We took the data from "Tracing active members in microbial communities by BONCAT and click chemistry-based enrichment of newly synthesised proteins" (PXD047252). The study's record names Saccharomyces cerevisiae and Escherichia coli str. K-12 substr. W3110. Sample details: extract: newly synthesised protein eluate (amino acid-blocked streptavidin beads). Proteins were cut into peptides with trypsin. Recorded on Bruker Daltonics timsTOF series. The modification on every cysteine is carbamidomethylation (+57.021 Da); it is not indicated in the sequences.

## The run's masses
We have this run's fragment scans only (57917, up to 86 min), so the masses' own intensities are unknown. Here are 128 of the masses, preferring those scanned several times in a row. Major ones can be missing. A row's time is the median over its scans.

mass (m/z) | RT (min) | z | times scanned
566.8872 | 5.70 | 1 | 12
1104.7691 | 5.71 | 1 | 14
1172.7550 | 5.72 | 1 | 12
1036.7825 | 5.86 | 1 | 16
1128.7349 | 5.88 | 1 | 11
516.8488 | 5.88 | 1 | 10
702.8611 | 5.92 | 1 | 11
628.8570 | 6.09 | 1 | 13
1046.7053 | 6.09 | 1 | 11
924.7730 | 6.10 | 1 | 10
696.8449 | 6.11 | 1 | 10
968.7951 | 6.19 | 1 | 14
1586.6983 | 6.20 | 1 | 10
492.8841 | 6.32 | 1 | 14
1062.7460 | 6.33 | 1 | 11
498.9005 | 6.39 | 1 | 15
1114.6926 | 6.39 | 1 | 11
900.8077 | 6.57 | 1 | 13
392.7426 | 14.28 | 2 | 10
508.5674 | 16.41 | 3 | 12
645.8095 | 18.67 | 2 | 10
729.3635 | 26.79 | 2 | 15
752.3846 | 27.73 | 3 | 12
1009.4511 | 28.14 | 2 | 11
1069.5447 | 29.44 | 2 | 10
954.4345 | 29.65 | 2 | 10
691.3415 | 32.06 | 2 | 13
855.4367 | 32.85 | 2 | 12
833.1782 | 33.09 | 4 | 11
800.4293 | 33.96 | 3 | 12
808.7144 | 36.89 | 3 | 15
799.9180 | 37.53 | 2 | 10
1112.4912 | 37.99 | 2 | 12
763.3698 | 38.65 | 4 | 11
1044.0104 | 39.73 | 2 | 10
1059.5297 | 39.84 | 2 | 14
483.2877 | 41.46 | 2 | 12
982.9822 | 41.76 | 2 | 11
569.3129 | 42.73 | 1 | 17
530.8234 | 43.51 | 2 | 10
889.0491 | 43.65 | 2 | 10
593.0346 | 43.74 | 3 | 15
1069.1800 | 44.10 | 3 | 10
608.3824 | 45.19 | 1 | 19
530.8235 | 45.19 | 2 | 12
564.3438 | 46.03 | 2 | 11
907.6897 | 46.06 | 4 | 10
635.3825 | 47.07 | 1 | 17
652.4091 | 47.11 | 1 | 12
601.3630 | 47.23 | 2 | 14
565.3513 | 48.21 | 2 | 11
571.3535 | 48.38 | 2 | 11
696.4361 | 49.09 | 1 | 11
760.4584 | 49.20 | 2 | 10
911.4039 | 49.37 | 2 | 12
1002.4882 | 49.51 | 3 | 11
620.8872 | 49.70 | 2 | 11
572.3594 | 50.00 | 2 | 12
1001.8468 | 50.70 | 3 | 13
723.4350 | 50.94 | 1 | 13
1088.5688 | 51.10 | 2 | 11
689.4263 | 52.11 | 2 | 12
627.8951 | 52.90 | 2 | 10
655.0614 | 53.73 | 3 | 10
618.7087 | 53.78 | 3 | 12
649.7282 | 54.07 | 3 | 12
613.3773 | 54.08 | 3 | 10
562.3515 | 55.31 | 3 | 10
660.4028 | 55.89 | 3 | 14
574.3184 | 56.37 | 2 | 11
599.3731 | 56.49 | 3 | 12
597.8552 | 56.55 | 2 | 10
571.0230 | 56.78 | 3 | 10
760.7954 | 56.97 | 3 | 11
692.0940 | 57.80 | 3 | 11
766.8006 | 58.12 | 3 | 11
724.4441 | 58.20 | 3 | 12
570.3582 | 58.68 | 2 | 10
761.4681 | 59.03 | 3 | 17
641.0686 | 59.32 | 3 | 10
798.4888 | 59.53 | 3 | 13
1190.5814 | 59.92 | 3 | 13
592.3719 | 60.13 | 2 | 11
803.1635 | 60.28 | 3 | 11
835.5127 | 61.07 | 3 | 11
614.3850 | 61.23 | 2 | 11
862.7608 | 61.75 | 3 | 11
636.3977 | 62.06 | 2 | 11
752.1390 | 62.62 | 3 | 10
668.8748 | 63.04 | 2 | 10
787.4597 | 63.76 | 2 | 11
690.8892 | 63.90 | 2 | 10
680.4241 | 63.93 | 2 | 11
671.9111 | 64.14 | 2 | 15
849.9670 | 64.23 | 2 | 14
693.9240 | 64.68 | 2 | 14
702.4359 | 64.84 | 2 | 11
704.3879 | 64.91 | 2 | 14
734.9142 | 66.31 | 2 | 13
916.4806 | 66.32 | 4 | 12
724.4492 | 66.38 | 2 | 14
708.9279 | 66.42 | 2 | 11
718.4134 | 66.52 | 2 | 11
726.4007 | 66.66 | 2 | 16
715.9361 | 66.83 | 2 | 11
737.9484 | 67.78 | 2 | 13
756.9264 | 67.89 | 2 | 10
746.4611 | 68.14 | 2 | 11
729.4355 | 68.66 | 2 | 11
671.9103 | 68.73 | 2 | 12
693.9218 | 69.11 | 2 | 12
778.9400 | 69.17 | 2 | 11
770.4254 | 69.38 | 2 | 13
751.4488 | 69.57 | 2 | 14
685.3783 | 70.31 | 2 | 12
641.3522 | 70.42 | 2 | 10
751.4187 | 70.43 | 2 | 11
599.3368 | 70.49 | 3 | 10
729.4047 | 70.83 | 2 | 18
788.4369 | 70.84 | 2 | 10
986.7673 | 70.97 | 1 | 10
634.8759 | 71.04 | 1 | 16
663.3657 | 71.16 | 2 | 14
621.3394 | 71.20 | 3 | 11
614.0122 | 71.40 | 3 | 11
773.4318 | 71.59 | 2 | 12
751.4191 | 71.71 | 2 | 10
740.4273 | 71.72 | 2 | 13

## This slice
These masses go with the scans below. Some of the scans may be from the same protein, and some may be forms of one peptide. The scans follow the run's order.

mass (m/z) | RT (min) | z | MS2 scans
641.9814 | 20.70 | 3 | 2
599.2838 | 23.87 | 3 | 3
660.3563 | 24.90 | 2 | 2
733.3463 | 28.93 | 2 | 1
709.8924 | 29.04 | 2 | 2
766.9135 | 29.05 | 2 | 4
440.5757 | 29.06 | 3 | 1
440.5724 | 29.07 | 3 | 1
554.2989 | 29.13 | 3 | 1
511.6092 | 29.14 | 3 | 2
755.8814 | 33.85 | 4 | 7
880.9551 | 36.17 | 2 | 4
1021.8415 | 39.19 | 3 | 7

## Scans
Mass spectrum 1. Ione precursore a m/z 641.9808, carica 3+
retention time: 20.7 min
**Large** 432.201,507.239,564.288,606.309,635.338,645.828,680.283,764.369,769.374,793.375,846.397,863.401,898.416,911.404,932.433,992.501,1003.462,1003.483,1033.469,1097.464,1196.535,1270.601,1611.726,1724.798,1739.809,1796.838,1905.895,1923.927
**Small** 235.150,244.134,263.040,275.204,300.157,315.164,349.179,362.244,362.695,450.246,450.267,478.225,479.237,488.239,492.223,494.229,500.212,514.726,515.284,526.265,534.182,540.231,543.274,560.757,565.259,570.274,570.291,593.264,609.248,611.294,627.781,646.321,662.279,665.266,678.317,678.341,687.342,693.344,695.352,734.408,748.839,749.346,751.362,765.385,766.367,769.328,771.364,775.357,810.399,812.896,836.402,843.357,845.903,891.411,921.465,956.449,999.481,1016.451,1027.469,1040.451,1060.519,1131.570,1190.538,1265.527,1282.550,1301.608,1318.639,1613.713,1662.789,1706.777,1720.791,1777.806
Candidate: KALDSYDKAYYVGTDSK (prob. 0.99)
Source protein: D-galactose/methyl-galactoside binding periplasmic protein MglB (mglB, P0AEE5)
Fragment ions:
y8: 932.433
y7: 769.374
y6: 606.309
y5: 507.239
p: 1923.927
y16²⁺: 898.416
b7: 793.375
y15: 1724.798
b9: 992.501
y14: 1611.726
y4-H2O: 432.201
y9: 1003.483
y15-H2O: 1706.777
b7-H2O: 775.357
b8: 921.465
b5: 515.284
KAYY internal: 526.265
b11: 1318.639
y13²⁺ iso1: 749.346
b6: 678.341
y7-H2O: 751.362
b16: 1777.806
b9-NH3²⁺: 488.239
DKA internal: 315.164
b15²⁺: 845.903
b11-NH3: 1301.608
y13²⁺: 748.839
y10: 1131.570
ALD internal: 300.157
Looks chimeric with: SVGEM(ox)AENQFR (2+, m/z 642.28): y3 450.246, y4 564.288, y6 764.369, y7 911.404, y8 1040.451, y9 1097.464, y10 1196.535

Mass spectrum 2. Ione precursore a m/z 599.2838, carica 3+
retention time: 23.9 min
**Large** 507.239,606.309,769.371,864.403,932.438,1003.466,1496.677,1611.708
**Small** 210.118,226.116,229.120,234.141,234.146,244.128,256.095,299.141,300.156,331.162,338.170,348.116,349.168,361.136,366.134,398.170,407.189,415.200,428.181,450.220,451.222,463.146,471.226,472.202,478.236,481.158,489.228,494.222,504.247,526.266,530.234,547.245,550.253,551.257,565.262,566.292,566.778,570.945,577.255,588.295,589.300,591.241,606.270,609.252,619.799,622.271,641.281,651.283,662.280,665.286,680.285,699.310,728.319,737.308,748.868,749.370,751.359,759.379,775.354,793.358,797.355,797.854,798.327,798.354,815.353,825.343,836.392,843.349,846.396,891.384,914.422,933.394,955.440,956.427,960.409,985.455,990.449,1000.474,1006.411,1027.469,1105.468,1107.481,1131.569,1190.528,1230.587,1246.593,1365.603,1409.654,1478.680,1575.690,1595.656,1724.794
Relative to scan 1, this peptide measures about 128.09 Da lighter. The peaks in common include that scan's y5, y6, y7, y8, y9, y10, y14 and y15. Shifted by that mass: scan 1's b6 to 550.253 (b5 here), b7 to 665.286 (b6 here), b8 to 793.358 (b7 here), b9 to 864.403 (b8 here), b11 to 1190.528 (b10 here).
Candidate: ALDSYDKAYYVGTDSK (prob. 0.99)
Source protein: D-galactose/methyl-galactoside binding periplasmic protein MglB (mglB, P0AEE5)
Fragment ions:
y14: 1611.708
y5: 507.239
y7: 769.371
y8: 932.438
y9: 1003.466
y6: 606.309
b8: 864.403
y13: 1496.677
b9: 1027.469
y15: 1724.794
y2: 234.146
y10: 1131.569
y13-H2O: 1478.680
y11: 1246.593
y12: 1409.654
y5-H2O: 489.228
b8-H2O: 846.396
y14-NH3²⁺ iso1: 798.354
b10: 1190.528
YDK internal: 407.189
y3: 349.168
y14-NH3²⁺: 797.854
GTDS internal: 361.136
y9-H2O: 985.455
b7: 793.358
y7-H2O: 751.359
DSYD internal: 481.158
KAYY internal: 526.266
y4: 450.220
SYDK internal: 494.222
b6: 665.286
b7-H2O: 775.354
DK internal: 244.128
y14-H2O²⁺: 797.355
y10²⁺: 566.292
b3: 300.156
y3-H2O: 331.162
y6-H2O: 588.295
b5: 550.253
y8-H2O: 914.422
AYY internal: 398.170
LD internal: 229.120

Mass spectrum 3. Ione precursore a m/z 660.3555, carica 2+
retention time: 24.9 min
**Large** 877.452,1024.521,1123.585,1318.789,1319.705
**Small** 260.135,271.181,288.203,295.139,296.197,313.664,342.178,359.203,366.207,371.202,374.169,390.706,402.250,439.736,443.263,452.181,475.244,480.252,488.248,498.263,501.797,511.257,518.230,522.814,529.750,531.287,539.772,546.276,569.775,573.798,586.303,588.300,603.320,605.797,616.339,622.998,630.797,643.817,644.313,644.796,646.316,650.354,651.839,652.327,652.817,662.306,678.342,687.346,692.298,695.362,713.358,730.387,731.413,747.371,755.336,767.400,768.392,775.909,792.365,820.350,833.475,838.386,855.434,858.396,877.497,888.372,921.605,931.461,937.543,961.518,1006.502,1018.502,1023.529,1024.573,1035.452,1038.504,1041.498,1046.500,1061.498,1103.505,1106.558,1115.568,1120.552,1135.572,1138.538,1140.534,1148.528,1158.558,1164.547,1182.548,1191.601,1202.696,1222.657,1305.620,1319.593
Candidate: PVVFFNKEPSR (prob. 0.99)
Source protein: D-galactose/methyl-galactoside binding periplasmic protein MglB (mglB, P0AEE5)
Fragment ions:
p: 1319.705
y8: 1024.521
y9: 1123.585
y7: 877.452
y6: 730.387
y3: 359.203
y10-NH3²⁺: 603.320
y10: 1222.657
b3: 296.197
p-NH3²⁺: 651.839
y4: 488.248
y5: 616.339
y9-NH3: 1106.558
b8: 961.518
y6-NH3: 713.358
b4: 443.263
b6-NH3: 687.346
y8-H2O: 1006.502
y3-NH3: 342.178

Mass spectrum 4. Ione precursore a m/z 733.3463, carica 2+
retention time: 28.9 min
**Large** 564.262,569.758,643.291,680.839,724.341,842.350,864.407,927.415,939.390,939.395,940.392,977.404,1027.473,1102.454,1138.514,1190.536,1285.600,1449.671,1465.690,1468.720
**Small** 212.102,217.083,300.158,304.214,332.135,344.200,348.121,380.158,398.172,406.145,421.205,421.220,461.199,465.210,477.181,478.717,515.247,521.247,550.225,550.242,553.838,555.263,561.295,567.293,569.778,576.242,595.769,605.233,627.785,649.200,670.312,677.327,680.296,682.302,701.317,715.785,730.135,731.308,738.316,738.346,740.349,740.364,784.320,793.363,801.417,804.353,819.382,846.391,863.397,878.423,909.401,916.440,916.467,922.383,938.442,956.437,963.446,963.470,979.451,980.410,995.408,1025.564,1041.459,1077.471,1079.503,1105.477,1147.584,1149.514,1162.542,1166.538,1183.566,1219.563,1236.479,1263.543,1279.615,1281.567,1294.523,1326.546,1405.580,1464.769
Compared with scan 2, this peptide measures about 330.15 Da lighter. Shared peaks include scan 2's b3, b5, b7, b8, b9 and b10. Shifted by that mass: scan 2's y10 to 801.417 (y7 here), y11 to 916.440 (y8 here), y12 to 1079.503 (y9 here), y13 to 1166.538 (y10 here), y14 to 1281.567 (y11 here).
Candidate: ALDSYDKAYYVGT (prob. 0.99)
Source protein: D-galactose/methyl-galactoside binding periplasmic protein MglB (mglB, P0AEE5)
Fragment ions:
p: 1465.690
b9: 1027.473
b10: 1190.536
b8: 864.407
p-H2O²⁺: 724.341
a10: 1162.542
y11: 1281.567
b7: 793.363
y9: 1079.503
b8-H2O: 846.391
b5: 550.242
b10²⁺: 595.769
y10: 1166.538
y4-H2O: 421.205
y7: 801.417
AYY internal: 398.172
y11-H2O: 1263.543
y8: 916.440
b3: 300.158
y10-NH3: 1149.514

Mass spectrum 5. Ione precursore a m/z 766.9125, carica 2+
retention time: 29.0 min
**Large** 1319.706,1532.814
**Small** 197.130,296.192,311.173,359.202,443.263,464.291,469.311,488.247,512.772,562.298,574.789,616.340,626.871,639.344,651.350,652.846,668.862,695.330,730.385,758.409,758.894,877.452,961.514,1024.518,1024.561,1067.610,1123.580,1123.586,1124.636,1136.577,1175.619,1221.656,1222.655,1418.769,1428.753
Relative to scan 3, the neutral mass is about 213.11 Da heavier. The peaks in common include that scan's y3, y4, y5, y6, y7, y8, y9 and y10.
Candidate: NVPVVFFNKEPSR (prob. 0.99)
Source protein: D-galactose/methyl-galactoside binding periplasmic protein MglB (mglB, P0AEE5)
Fragment ions:
y11: 1319.706
p: 1532.814
y8: 1024.518
y6: 730.385
y12: 1418.769
y7: 877.452
y9: 1123.586
y10: 1222.655
PVVF internal: 443.263
y3: 359.202
y9²⁺: 562.298
y5: 616.340
b3: 311.173
y4: 488.247
p-NH3²⁺: 758.409
y8²⁺: 512.772
b6-NH3: 639.344
VP internal: 197.130
y11-H2O²⁺: 651.350

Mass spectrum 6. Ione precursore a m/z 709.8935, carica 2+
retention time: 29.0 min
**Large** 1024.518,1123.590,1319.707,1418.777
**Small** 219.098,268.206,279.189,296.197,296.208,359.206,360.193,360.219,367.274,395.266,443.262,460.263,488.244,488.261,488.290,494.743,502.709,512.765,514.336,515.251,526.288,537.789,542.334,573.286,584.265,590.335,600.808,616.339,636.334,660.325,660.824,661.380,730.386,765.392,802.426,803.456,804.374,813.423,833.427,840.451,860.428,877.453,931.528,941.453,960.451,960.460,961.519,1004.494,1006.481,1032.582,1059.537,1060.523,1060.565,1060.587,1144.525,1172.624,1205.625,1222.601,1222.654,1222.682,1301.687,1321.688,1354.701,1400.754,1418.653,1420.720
Relative to scan 3, this peptide measures about 99.08 Da heavier. Recurring here: that scan's y3, y4, y5, y6, y7, y8, y9 and y10. Moved by the same mass: that scan's b3 to 395.266 (b4 here), b4 to 542.334 (b5 here), b8 to 1060.587 (b9 here).
Candidate: VPVVFFNKEPSR (prob. 0.99)
Source protein: D-galactose/methyl-galactoside binding periplasmic protein MglB (mglB, P0AEE5)
Fragment ions:
p: 1418.777
y11: 1319.707
y8: 1024.518
y9: 1123.590
y7: 877.453
y6: 730.386
y3: 359.206
y10: 1222.654
b3: 296.197
y5: 616.339
b4: 395.266
y4: 488.244
y11-H2O: 1301.687
y10-NH3: 1205.625
a5: 514.336
PVVF internal: 443.262
PVVFF internal: 590.335
b8: 931.528
b5: 542.334
a3: 268.206
y8²⁺: 512.765
b9: 1060.587
a4: 367.274
y7-NH3: 860.428
a9: 1032.582
b7: 803.456

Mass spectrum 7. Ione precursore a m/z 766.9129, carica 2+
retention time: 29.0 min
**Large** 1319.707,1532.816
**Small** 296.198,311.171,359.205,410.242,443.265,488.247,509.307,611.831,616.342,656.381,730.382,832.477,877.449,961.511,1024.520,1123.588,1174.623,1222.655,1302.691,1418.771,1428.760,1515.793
Same precursor as scan 5 and at about the same time. Shared peaks include that scan's y5, y6, y7, y8, y9, y10, y11 and y12.
Candidate: NVPVVFFNKEPSR (prob. 0.99)
Source protein: D-galactose/methyl-galactoside binding periplasmic protein MglB (mglB, P0AEE5)
Fragment ions:
y11: 1319.707
p: 1532.816
y8: 1024.520
y9: 1123.588
y7: 877.449
y6: 730.382
y3: 359.205
VPV internal: 296.198
y4: 488.247
y11-NH3: 1302.691
y12: 1418.771
y5: 616.342
y10: 1222.655
b4: 410.242
PVVF internal: 443.265
b3: 311.171
b5: 509.307
b6: 656.381
b10: 1174.623
y10²⁺: 611.831

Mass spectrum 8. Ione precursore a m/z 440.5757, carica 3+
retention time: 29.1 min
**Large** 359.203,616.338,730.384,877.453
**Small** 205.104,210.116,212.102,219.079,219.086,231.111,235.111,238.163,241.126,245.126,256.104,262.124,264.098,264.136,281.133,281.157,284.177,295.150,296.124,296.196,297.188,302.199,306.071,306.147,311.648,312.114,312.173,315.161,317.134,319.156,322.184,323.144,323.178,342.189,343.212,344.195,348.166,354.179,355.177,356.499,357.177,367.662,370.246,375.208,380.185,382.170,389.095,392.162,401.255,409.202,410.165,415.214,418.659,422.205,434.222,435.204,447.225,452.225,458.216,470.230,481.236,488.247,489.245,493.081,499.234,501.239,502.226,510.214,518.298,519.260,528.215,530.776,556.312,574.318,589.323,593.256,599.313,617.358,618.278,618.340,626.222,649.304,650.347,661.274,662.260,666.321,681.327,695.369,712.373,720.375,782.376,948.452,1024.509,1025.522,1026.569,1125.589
The same neutral mass as scan 3, in a different charge state, but 4 min later. The peaks in common include scan 3's b3, y3, y4, y5, y6, y7 and y8.
Candidate: PVVFFNKEPSR (prob. 0.99)
Source protein: D-galactose/methyl-galactoside binding periplasmic protein MglB (mglB, P0AEE5)
Fragment ions:
y3: 359.203
y7: 877.453
y6: 730.384
y5: 616.338
y4: 488.247
y4-H2O: 470.230
y2-NH3: 245.126
y8: 1024.509
y6-NH3²⁺: 357.177
b3: 296.196
y6-H2O: 712.373
y5-NH3: 599.313

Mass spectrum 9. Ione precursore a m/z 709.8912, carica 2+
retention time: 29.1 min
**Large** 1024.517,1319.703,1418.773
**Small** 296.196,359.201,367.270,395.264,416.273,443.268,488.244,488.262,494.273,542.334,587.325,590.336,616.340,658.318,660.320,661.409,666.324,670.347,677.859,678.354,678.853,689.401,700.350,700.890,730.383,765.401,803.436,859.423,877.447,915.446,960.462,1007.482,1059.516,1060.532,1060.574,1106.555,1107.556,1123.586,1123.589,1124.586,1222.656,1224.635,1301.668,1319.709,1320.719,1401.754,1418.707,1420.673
Same precursor as scan 6 and at about the same time. Recurring here: that scan's y4, y5, y6, y7, y8, y9, y10 and y11.
Candidate: VPVVFFNKEPSR (prob. 0.99)
Source protein: D-galactose/methyl-galactoside binding periplasmic protein MglB (mglB, P0AEE5)
Fragment ions:
p: 1418.773
y8: 1024.517
y7: 877.447
y10: 1222.656
y6: 730.383
b3: 296.196
y3: 359.201
b4: 395.264
y9: 1123.589
y5: 616.340
y4: 488.244
y9-NH3 iso1: 1107.556
b6: 689.401
y9-NH3: 1106.555
PVVFF internal: 590.336
b7: 803.436
a4: 367.270
p-H2O²⁺: 700.890
b5: 542.334
b9: 1060.574
y8-NH3: 1007.482
y11 iso1: 1320.719
a6: 661.409
y11: 1319.709

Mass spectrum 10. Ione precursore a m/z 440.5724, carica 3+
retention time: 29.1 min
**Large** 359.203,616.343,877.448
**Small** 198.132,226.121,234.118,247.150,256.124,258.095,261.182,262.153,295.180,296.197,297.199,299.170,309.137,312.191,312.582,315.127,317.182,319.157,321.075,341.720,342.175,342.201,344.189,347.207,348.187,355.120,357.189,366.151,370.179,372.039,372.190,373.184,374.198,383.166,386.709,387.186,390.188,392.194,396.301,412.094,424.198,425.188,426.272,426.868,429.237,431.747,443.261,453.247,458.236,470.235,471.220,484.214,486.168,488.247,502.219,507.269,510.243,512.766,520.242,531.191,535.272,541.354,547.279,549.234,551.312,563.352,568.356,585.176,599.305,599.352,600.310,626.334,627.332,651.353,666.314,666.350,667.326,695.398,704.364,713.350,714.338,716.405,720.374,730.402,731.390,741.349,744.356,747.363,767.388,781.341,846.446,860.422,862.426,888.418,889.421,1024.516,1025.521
The same neutral mass as scan 3, in a different charge state, but 4 min later. Shared peaks include that scan's b3, b4, y3, y4, y5, y7 and y8.
Candidate: PVVFFNKEPSR (prob. 0.99)
Source protein: D-galactose/methyl-galactoside binding periplasmic protein MglB (mglB, P0AEE5)
Fragment ions:
y3: 359.203
y7: 877.448
y5: 616.343
b4: 443.261
y4-H2O: 470.235
b3: 296.197
y7-NH3: 860.422
y6-NH3²⁺: 357.189
y6-NH3: 713.350
y8: 1024.516
y4: 488.247
y3-NH3: 342.175
y8²⁺: 512.766
b6: 704.364
y5-NH3: 599.305
y4-NH3: 471.220
y2: 262.153
NKE internal: 372.190

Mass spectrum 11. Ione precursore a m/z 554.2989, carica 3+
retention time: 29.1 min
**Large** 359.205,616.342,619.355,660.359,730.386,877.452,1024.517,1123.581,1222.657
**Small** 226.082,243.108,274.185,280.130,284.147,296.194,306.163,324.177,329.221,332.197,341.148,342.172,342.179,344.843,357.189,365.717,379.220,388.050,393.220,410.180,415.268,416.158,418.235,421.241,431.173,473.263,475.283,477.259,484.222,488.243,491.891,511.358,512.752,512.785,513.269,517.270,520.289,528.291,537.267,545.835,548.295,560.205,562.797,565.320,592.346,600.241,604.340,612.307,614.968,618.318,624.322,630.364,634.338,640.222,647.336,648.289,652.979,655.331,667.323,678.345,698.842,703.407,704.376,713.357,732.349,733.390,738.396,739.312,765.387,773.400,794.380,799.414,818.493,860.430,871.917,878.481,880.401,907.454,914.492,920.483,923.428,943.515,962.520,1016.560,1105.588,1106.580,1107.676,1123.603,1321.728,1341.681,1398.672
Relative to scan 7, the neutral mass is about 128.06 Da heavier. Shared peaks include that scan's y3, y4, y5, y6, y7, y8, y9 and y10.
Candidate: QNVPVVFFNKEPSR (prob. 0.99)
Source protein: D-galactose/methyl-galactoside binding periplasmic protein MglB (mglB, P0AEE5)
Fragment ions:
y7: 877.452
y8: 1024.517
y6: 730.386
y11²⁺: 660.359
y3: 359.205
y9: 1123.581
y5: 616.342
y10: 1222.657
b6-H2O: 619.355
b5-H2O: 520.289
y4: 488.243
p-H2O³⁺: 548.295
y6-NH3: 713.357
PVVFFN internal: 704.376
b3: 342.179
VPV internal: 296.194
b2: 243.108
y7-NH3: 860.430
y9-H2O: 1105.588
b2-NH3: 226.082

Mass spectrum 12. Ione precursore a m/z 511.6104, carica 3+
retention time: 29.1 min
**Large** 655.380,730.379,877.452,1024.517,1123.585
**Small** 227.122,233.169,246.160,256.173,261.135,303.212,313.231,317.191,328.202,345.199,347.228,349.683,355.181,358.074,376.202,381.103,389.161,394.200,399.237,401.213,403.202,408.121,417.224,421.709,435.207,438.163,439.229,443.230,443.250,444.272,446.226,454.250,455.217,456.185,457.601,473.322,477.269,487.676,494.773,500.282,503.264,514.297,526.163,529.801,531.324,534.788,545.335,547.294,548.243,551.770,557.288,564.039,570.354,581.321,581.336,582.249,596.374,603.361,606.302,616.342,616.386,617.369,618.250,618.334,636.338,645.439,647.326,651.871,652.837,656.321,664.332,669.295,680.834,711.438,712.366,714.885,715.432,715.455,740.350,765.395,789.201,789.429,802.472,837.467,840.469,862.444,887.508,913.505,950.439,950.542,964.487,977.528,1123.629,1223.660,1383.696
The same neutral mass as scan 5, at another charge and at about the same time. The peaks in common include that scan's y5, y6, y7, y8 and y9.
Candidate: NVPVVFFNKEPSR (prob. 0.99)
Source protein: D-galactose/methyl-galactoside binding periplasmic protein MglB (mglB, P0AEE5)
Fragment ions:
y9: 1123.585
y6: 730.379
y8: 1024.517
y7: 877.452
y6-H2O: 712.366
y5: 616.342
y7²⁺: 439.229
b9-H2O²⁺: 514.297
b11²⁺: 636.338

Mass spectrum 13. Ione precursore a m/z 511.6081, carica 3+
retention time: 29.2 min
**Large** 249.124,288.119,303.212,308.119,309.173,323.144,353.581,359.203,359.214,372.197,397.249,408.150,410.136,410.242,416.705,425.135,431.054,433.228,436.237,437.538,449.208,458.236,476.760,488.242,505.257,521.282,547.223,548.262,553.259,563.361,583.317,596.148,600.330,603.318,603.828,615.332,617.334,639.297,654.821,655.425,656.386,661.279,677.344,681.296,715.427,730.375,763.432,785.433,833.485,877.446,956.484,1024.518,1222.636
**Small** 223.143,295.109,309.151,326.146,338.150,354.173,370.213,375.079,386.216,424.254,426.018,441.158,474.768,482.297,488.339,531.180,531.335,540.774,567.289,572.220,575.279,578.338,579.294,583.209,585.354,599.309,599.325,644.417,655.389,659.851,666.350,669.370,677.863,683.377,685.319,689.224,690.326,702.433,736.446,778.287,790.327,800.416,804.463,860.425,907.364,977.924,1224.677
Same precursor as scan 12 and at about the same time. Recurring here: scan 12's y6, y7 and y8.
Candidate: NVPVVFFNKEPSR (prob. 0.99)
Source protein: D-galactose/methyl-galactoside binding periplasmic protein MglB (mglB, P0AEE5)
Fragment ions:
y6: 730.375
y7: 877.446
y8: 1024.518
y4: 488.242
b6: 656.386
y3: 359.203
y10-NH3²⁺: 603.318
y10: 1222.636
b4: 410.242
b7-H2O: 785.433
b10-NH3²⁺: 579.294
y5-NH3: 599.309
y7-NH3: 860.425

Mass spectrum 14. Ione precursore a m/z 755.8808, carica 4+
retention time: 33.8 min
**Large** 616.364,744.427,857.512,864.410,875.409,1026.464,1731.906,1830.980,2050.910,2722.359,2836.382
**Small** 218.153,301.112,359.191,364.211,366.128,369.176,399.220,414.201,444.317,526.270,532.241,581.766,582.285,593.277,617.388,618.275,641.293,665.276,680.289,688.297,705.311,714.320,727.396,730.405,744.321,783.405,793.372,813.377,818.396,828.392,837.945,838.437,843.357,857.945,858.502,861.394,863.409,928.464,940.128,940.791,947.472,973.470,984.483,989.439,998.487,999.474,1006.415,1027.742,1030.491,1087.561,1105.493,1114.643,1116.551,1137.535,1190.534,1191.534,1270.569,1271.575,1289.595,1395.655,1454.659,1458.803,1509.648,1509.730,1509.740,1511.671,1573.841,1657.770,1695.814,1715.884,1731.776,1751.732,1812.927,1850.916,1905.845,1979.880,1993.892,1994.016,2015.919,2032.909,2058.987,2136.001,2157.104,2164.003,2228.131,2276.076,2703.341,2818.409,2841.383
Compared with scan 2, the neutral mass is about 1224.66 Da heavier. Shared peaks include scan 2's b6, b7, b8 and b10. Moved by the same mass: scan 2's y2 to 1458.803 (y14 here), y3 to 1573.841 (y15 here), y5 to 1731.906 (y17 here), y6 to 1830.980 (y18 here), y7 to 1994.016 (y19 here).
Candidate: ALDSYDKAYYVGTDSKESGIIQGDLIAK (prob. 0.99)
Source protein: D-galactose/methyl-galactoside binding periplasmic protein MglB (mglB, P0AEE5)
Fragment ions:
y17: 1731.906
y7: 744.427
y6: 616.364
y26: 2836.382
y18: 1830.980
b8: 864.410
y8: 857.512
b19: 2050.910
y7-NH3: 727.396
b20: 2164.003
a20: 2136.001
b10 iso1: 1191.534
b10: 1190.534
y19: 1994.016
b7: 793.372
y14: 1458.803
y11: 1114.643
y16²⁺: 837.945
y20: 2157.104
b19-H2O: 2032.909
y21: 2228.131
IQGD internal: 414.201
y17-NH3²⁺: 857.945
b11: 1289.595
y4: 444.317
y15: 1573.841
b5-H2O: 532.241
y26-H2O: 2818.409
QGD internal: 301.112
b4-H2O: 369.176
b11-H2O: 1271.575
b18: 1993.892
b6: 665.276
y2: 218.153
b16³⁺: 593.277
GDLI internal: 399.220
y25-H2O: 2703.341
DSY internal: 366.128

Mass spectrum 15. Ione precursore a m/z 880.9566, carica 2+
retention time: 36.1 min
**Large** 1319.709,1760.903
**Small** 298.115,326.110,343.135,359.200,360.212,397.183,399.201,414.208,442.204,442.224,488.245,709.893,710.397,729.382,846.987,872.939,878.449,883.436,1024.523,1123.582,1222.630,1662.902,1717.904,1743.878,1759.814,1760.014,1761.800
Candidate: (carb)-GQNVPVVFFNKEPSR (prob. 0.35); none of these (prob. 0.65)
Source protein: D-galactose/methyl-galactoside binding periplasmic protein MglB (mglB, P0AEE5), if the peptide is right
Fragment ions:
p: 1760.903
y11: 1319.709
b4: 442.204
b3: 343.135
a4: 414.208
y8: 1024.523
y9: 1123.582
y4: 488.245
y3: 359.200
b3-NH3: 326.110
y12²⁺ iso1: 710.397
y12²⁺: 709.893

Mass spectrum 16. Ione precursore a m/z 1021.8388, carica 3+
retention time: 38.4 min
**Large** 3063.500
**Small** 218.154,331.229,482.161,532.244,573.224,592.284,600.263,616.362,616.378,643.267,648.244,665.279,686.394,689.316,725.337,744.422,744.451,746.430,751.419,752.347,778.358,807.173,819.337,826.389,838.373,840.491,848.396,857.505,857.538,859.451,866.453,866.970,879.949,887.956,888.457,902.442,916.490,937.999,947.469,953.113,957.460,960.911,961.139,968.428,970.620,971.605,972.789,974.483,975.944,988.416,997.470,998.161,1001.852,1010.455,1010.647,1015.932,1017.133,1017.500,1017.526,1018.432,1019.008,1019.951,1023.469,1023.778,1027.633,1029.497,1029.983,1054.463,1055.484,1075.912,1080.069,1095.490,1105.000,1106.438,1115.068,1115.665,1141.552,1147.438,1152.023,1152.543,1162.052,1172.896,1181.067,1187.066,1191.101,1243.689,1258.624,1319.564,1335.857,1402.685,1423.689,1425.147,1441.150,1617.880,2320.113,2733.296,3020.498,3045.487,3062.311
Candidate: unidentified

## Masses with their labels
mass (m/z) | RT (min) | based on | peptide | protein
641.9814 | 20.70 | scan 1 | KALDSYDKAYYVGTDSK | mglB
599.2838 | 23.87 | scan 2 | ALDSYDKAYYVGTDSK | mglB
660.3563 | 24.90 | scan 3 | PVVFFNKEPSR | mglB
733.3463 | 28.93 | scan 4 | ALDSYDKAYYVGT | mglB
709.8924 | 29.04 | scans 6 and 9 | VPVVFFNKEPSR | mglB
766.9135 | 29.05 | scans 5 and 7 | NVPVVFFNKEPSR | mglB
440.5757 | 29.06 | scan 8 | PVVFFNKEPSR | mglB
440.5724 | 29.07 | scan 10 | PVVFFNKEPSR | mglB
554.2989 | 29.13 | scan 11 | QNVPVVFFNKEPSR | mglB
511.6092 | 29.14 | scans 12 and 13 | NVPVVFFNKEPSR | mglB
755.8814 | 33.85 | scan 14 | ALDSYDKAYYVGTDSKESGIIQGDLIAK | mglB
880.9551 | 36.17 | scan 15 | (carb)-GQNVPVVFFNKEPSR (only a guess) | mglB, if the peptide is right
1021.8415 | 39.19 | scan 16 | unknown | -

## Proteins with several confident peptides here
- Scans 1, 2, 3, 4, 5, 6, 7, 8, 9, 10, 11, 12, 13 and 14: 8 peptides of D-galactose/methyl-galactoside binding periplasmic protein MglB (mglB, P0AEE5). These scans cover residues 106-148 of its 332 residues. Scan 15 may belong here too.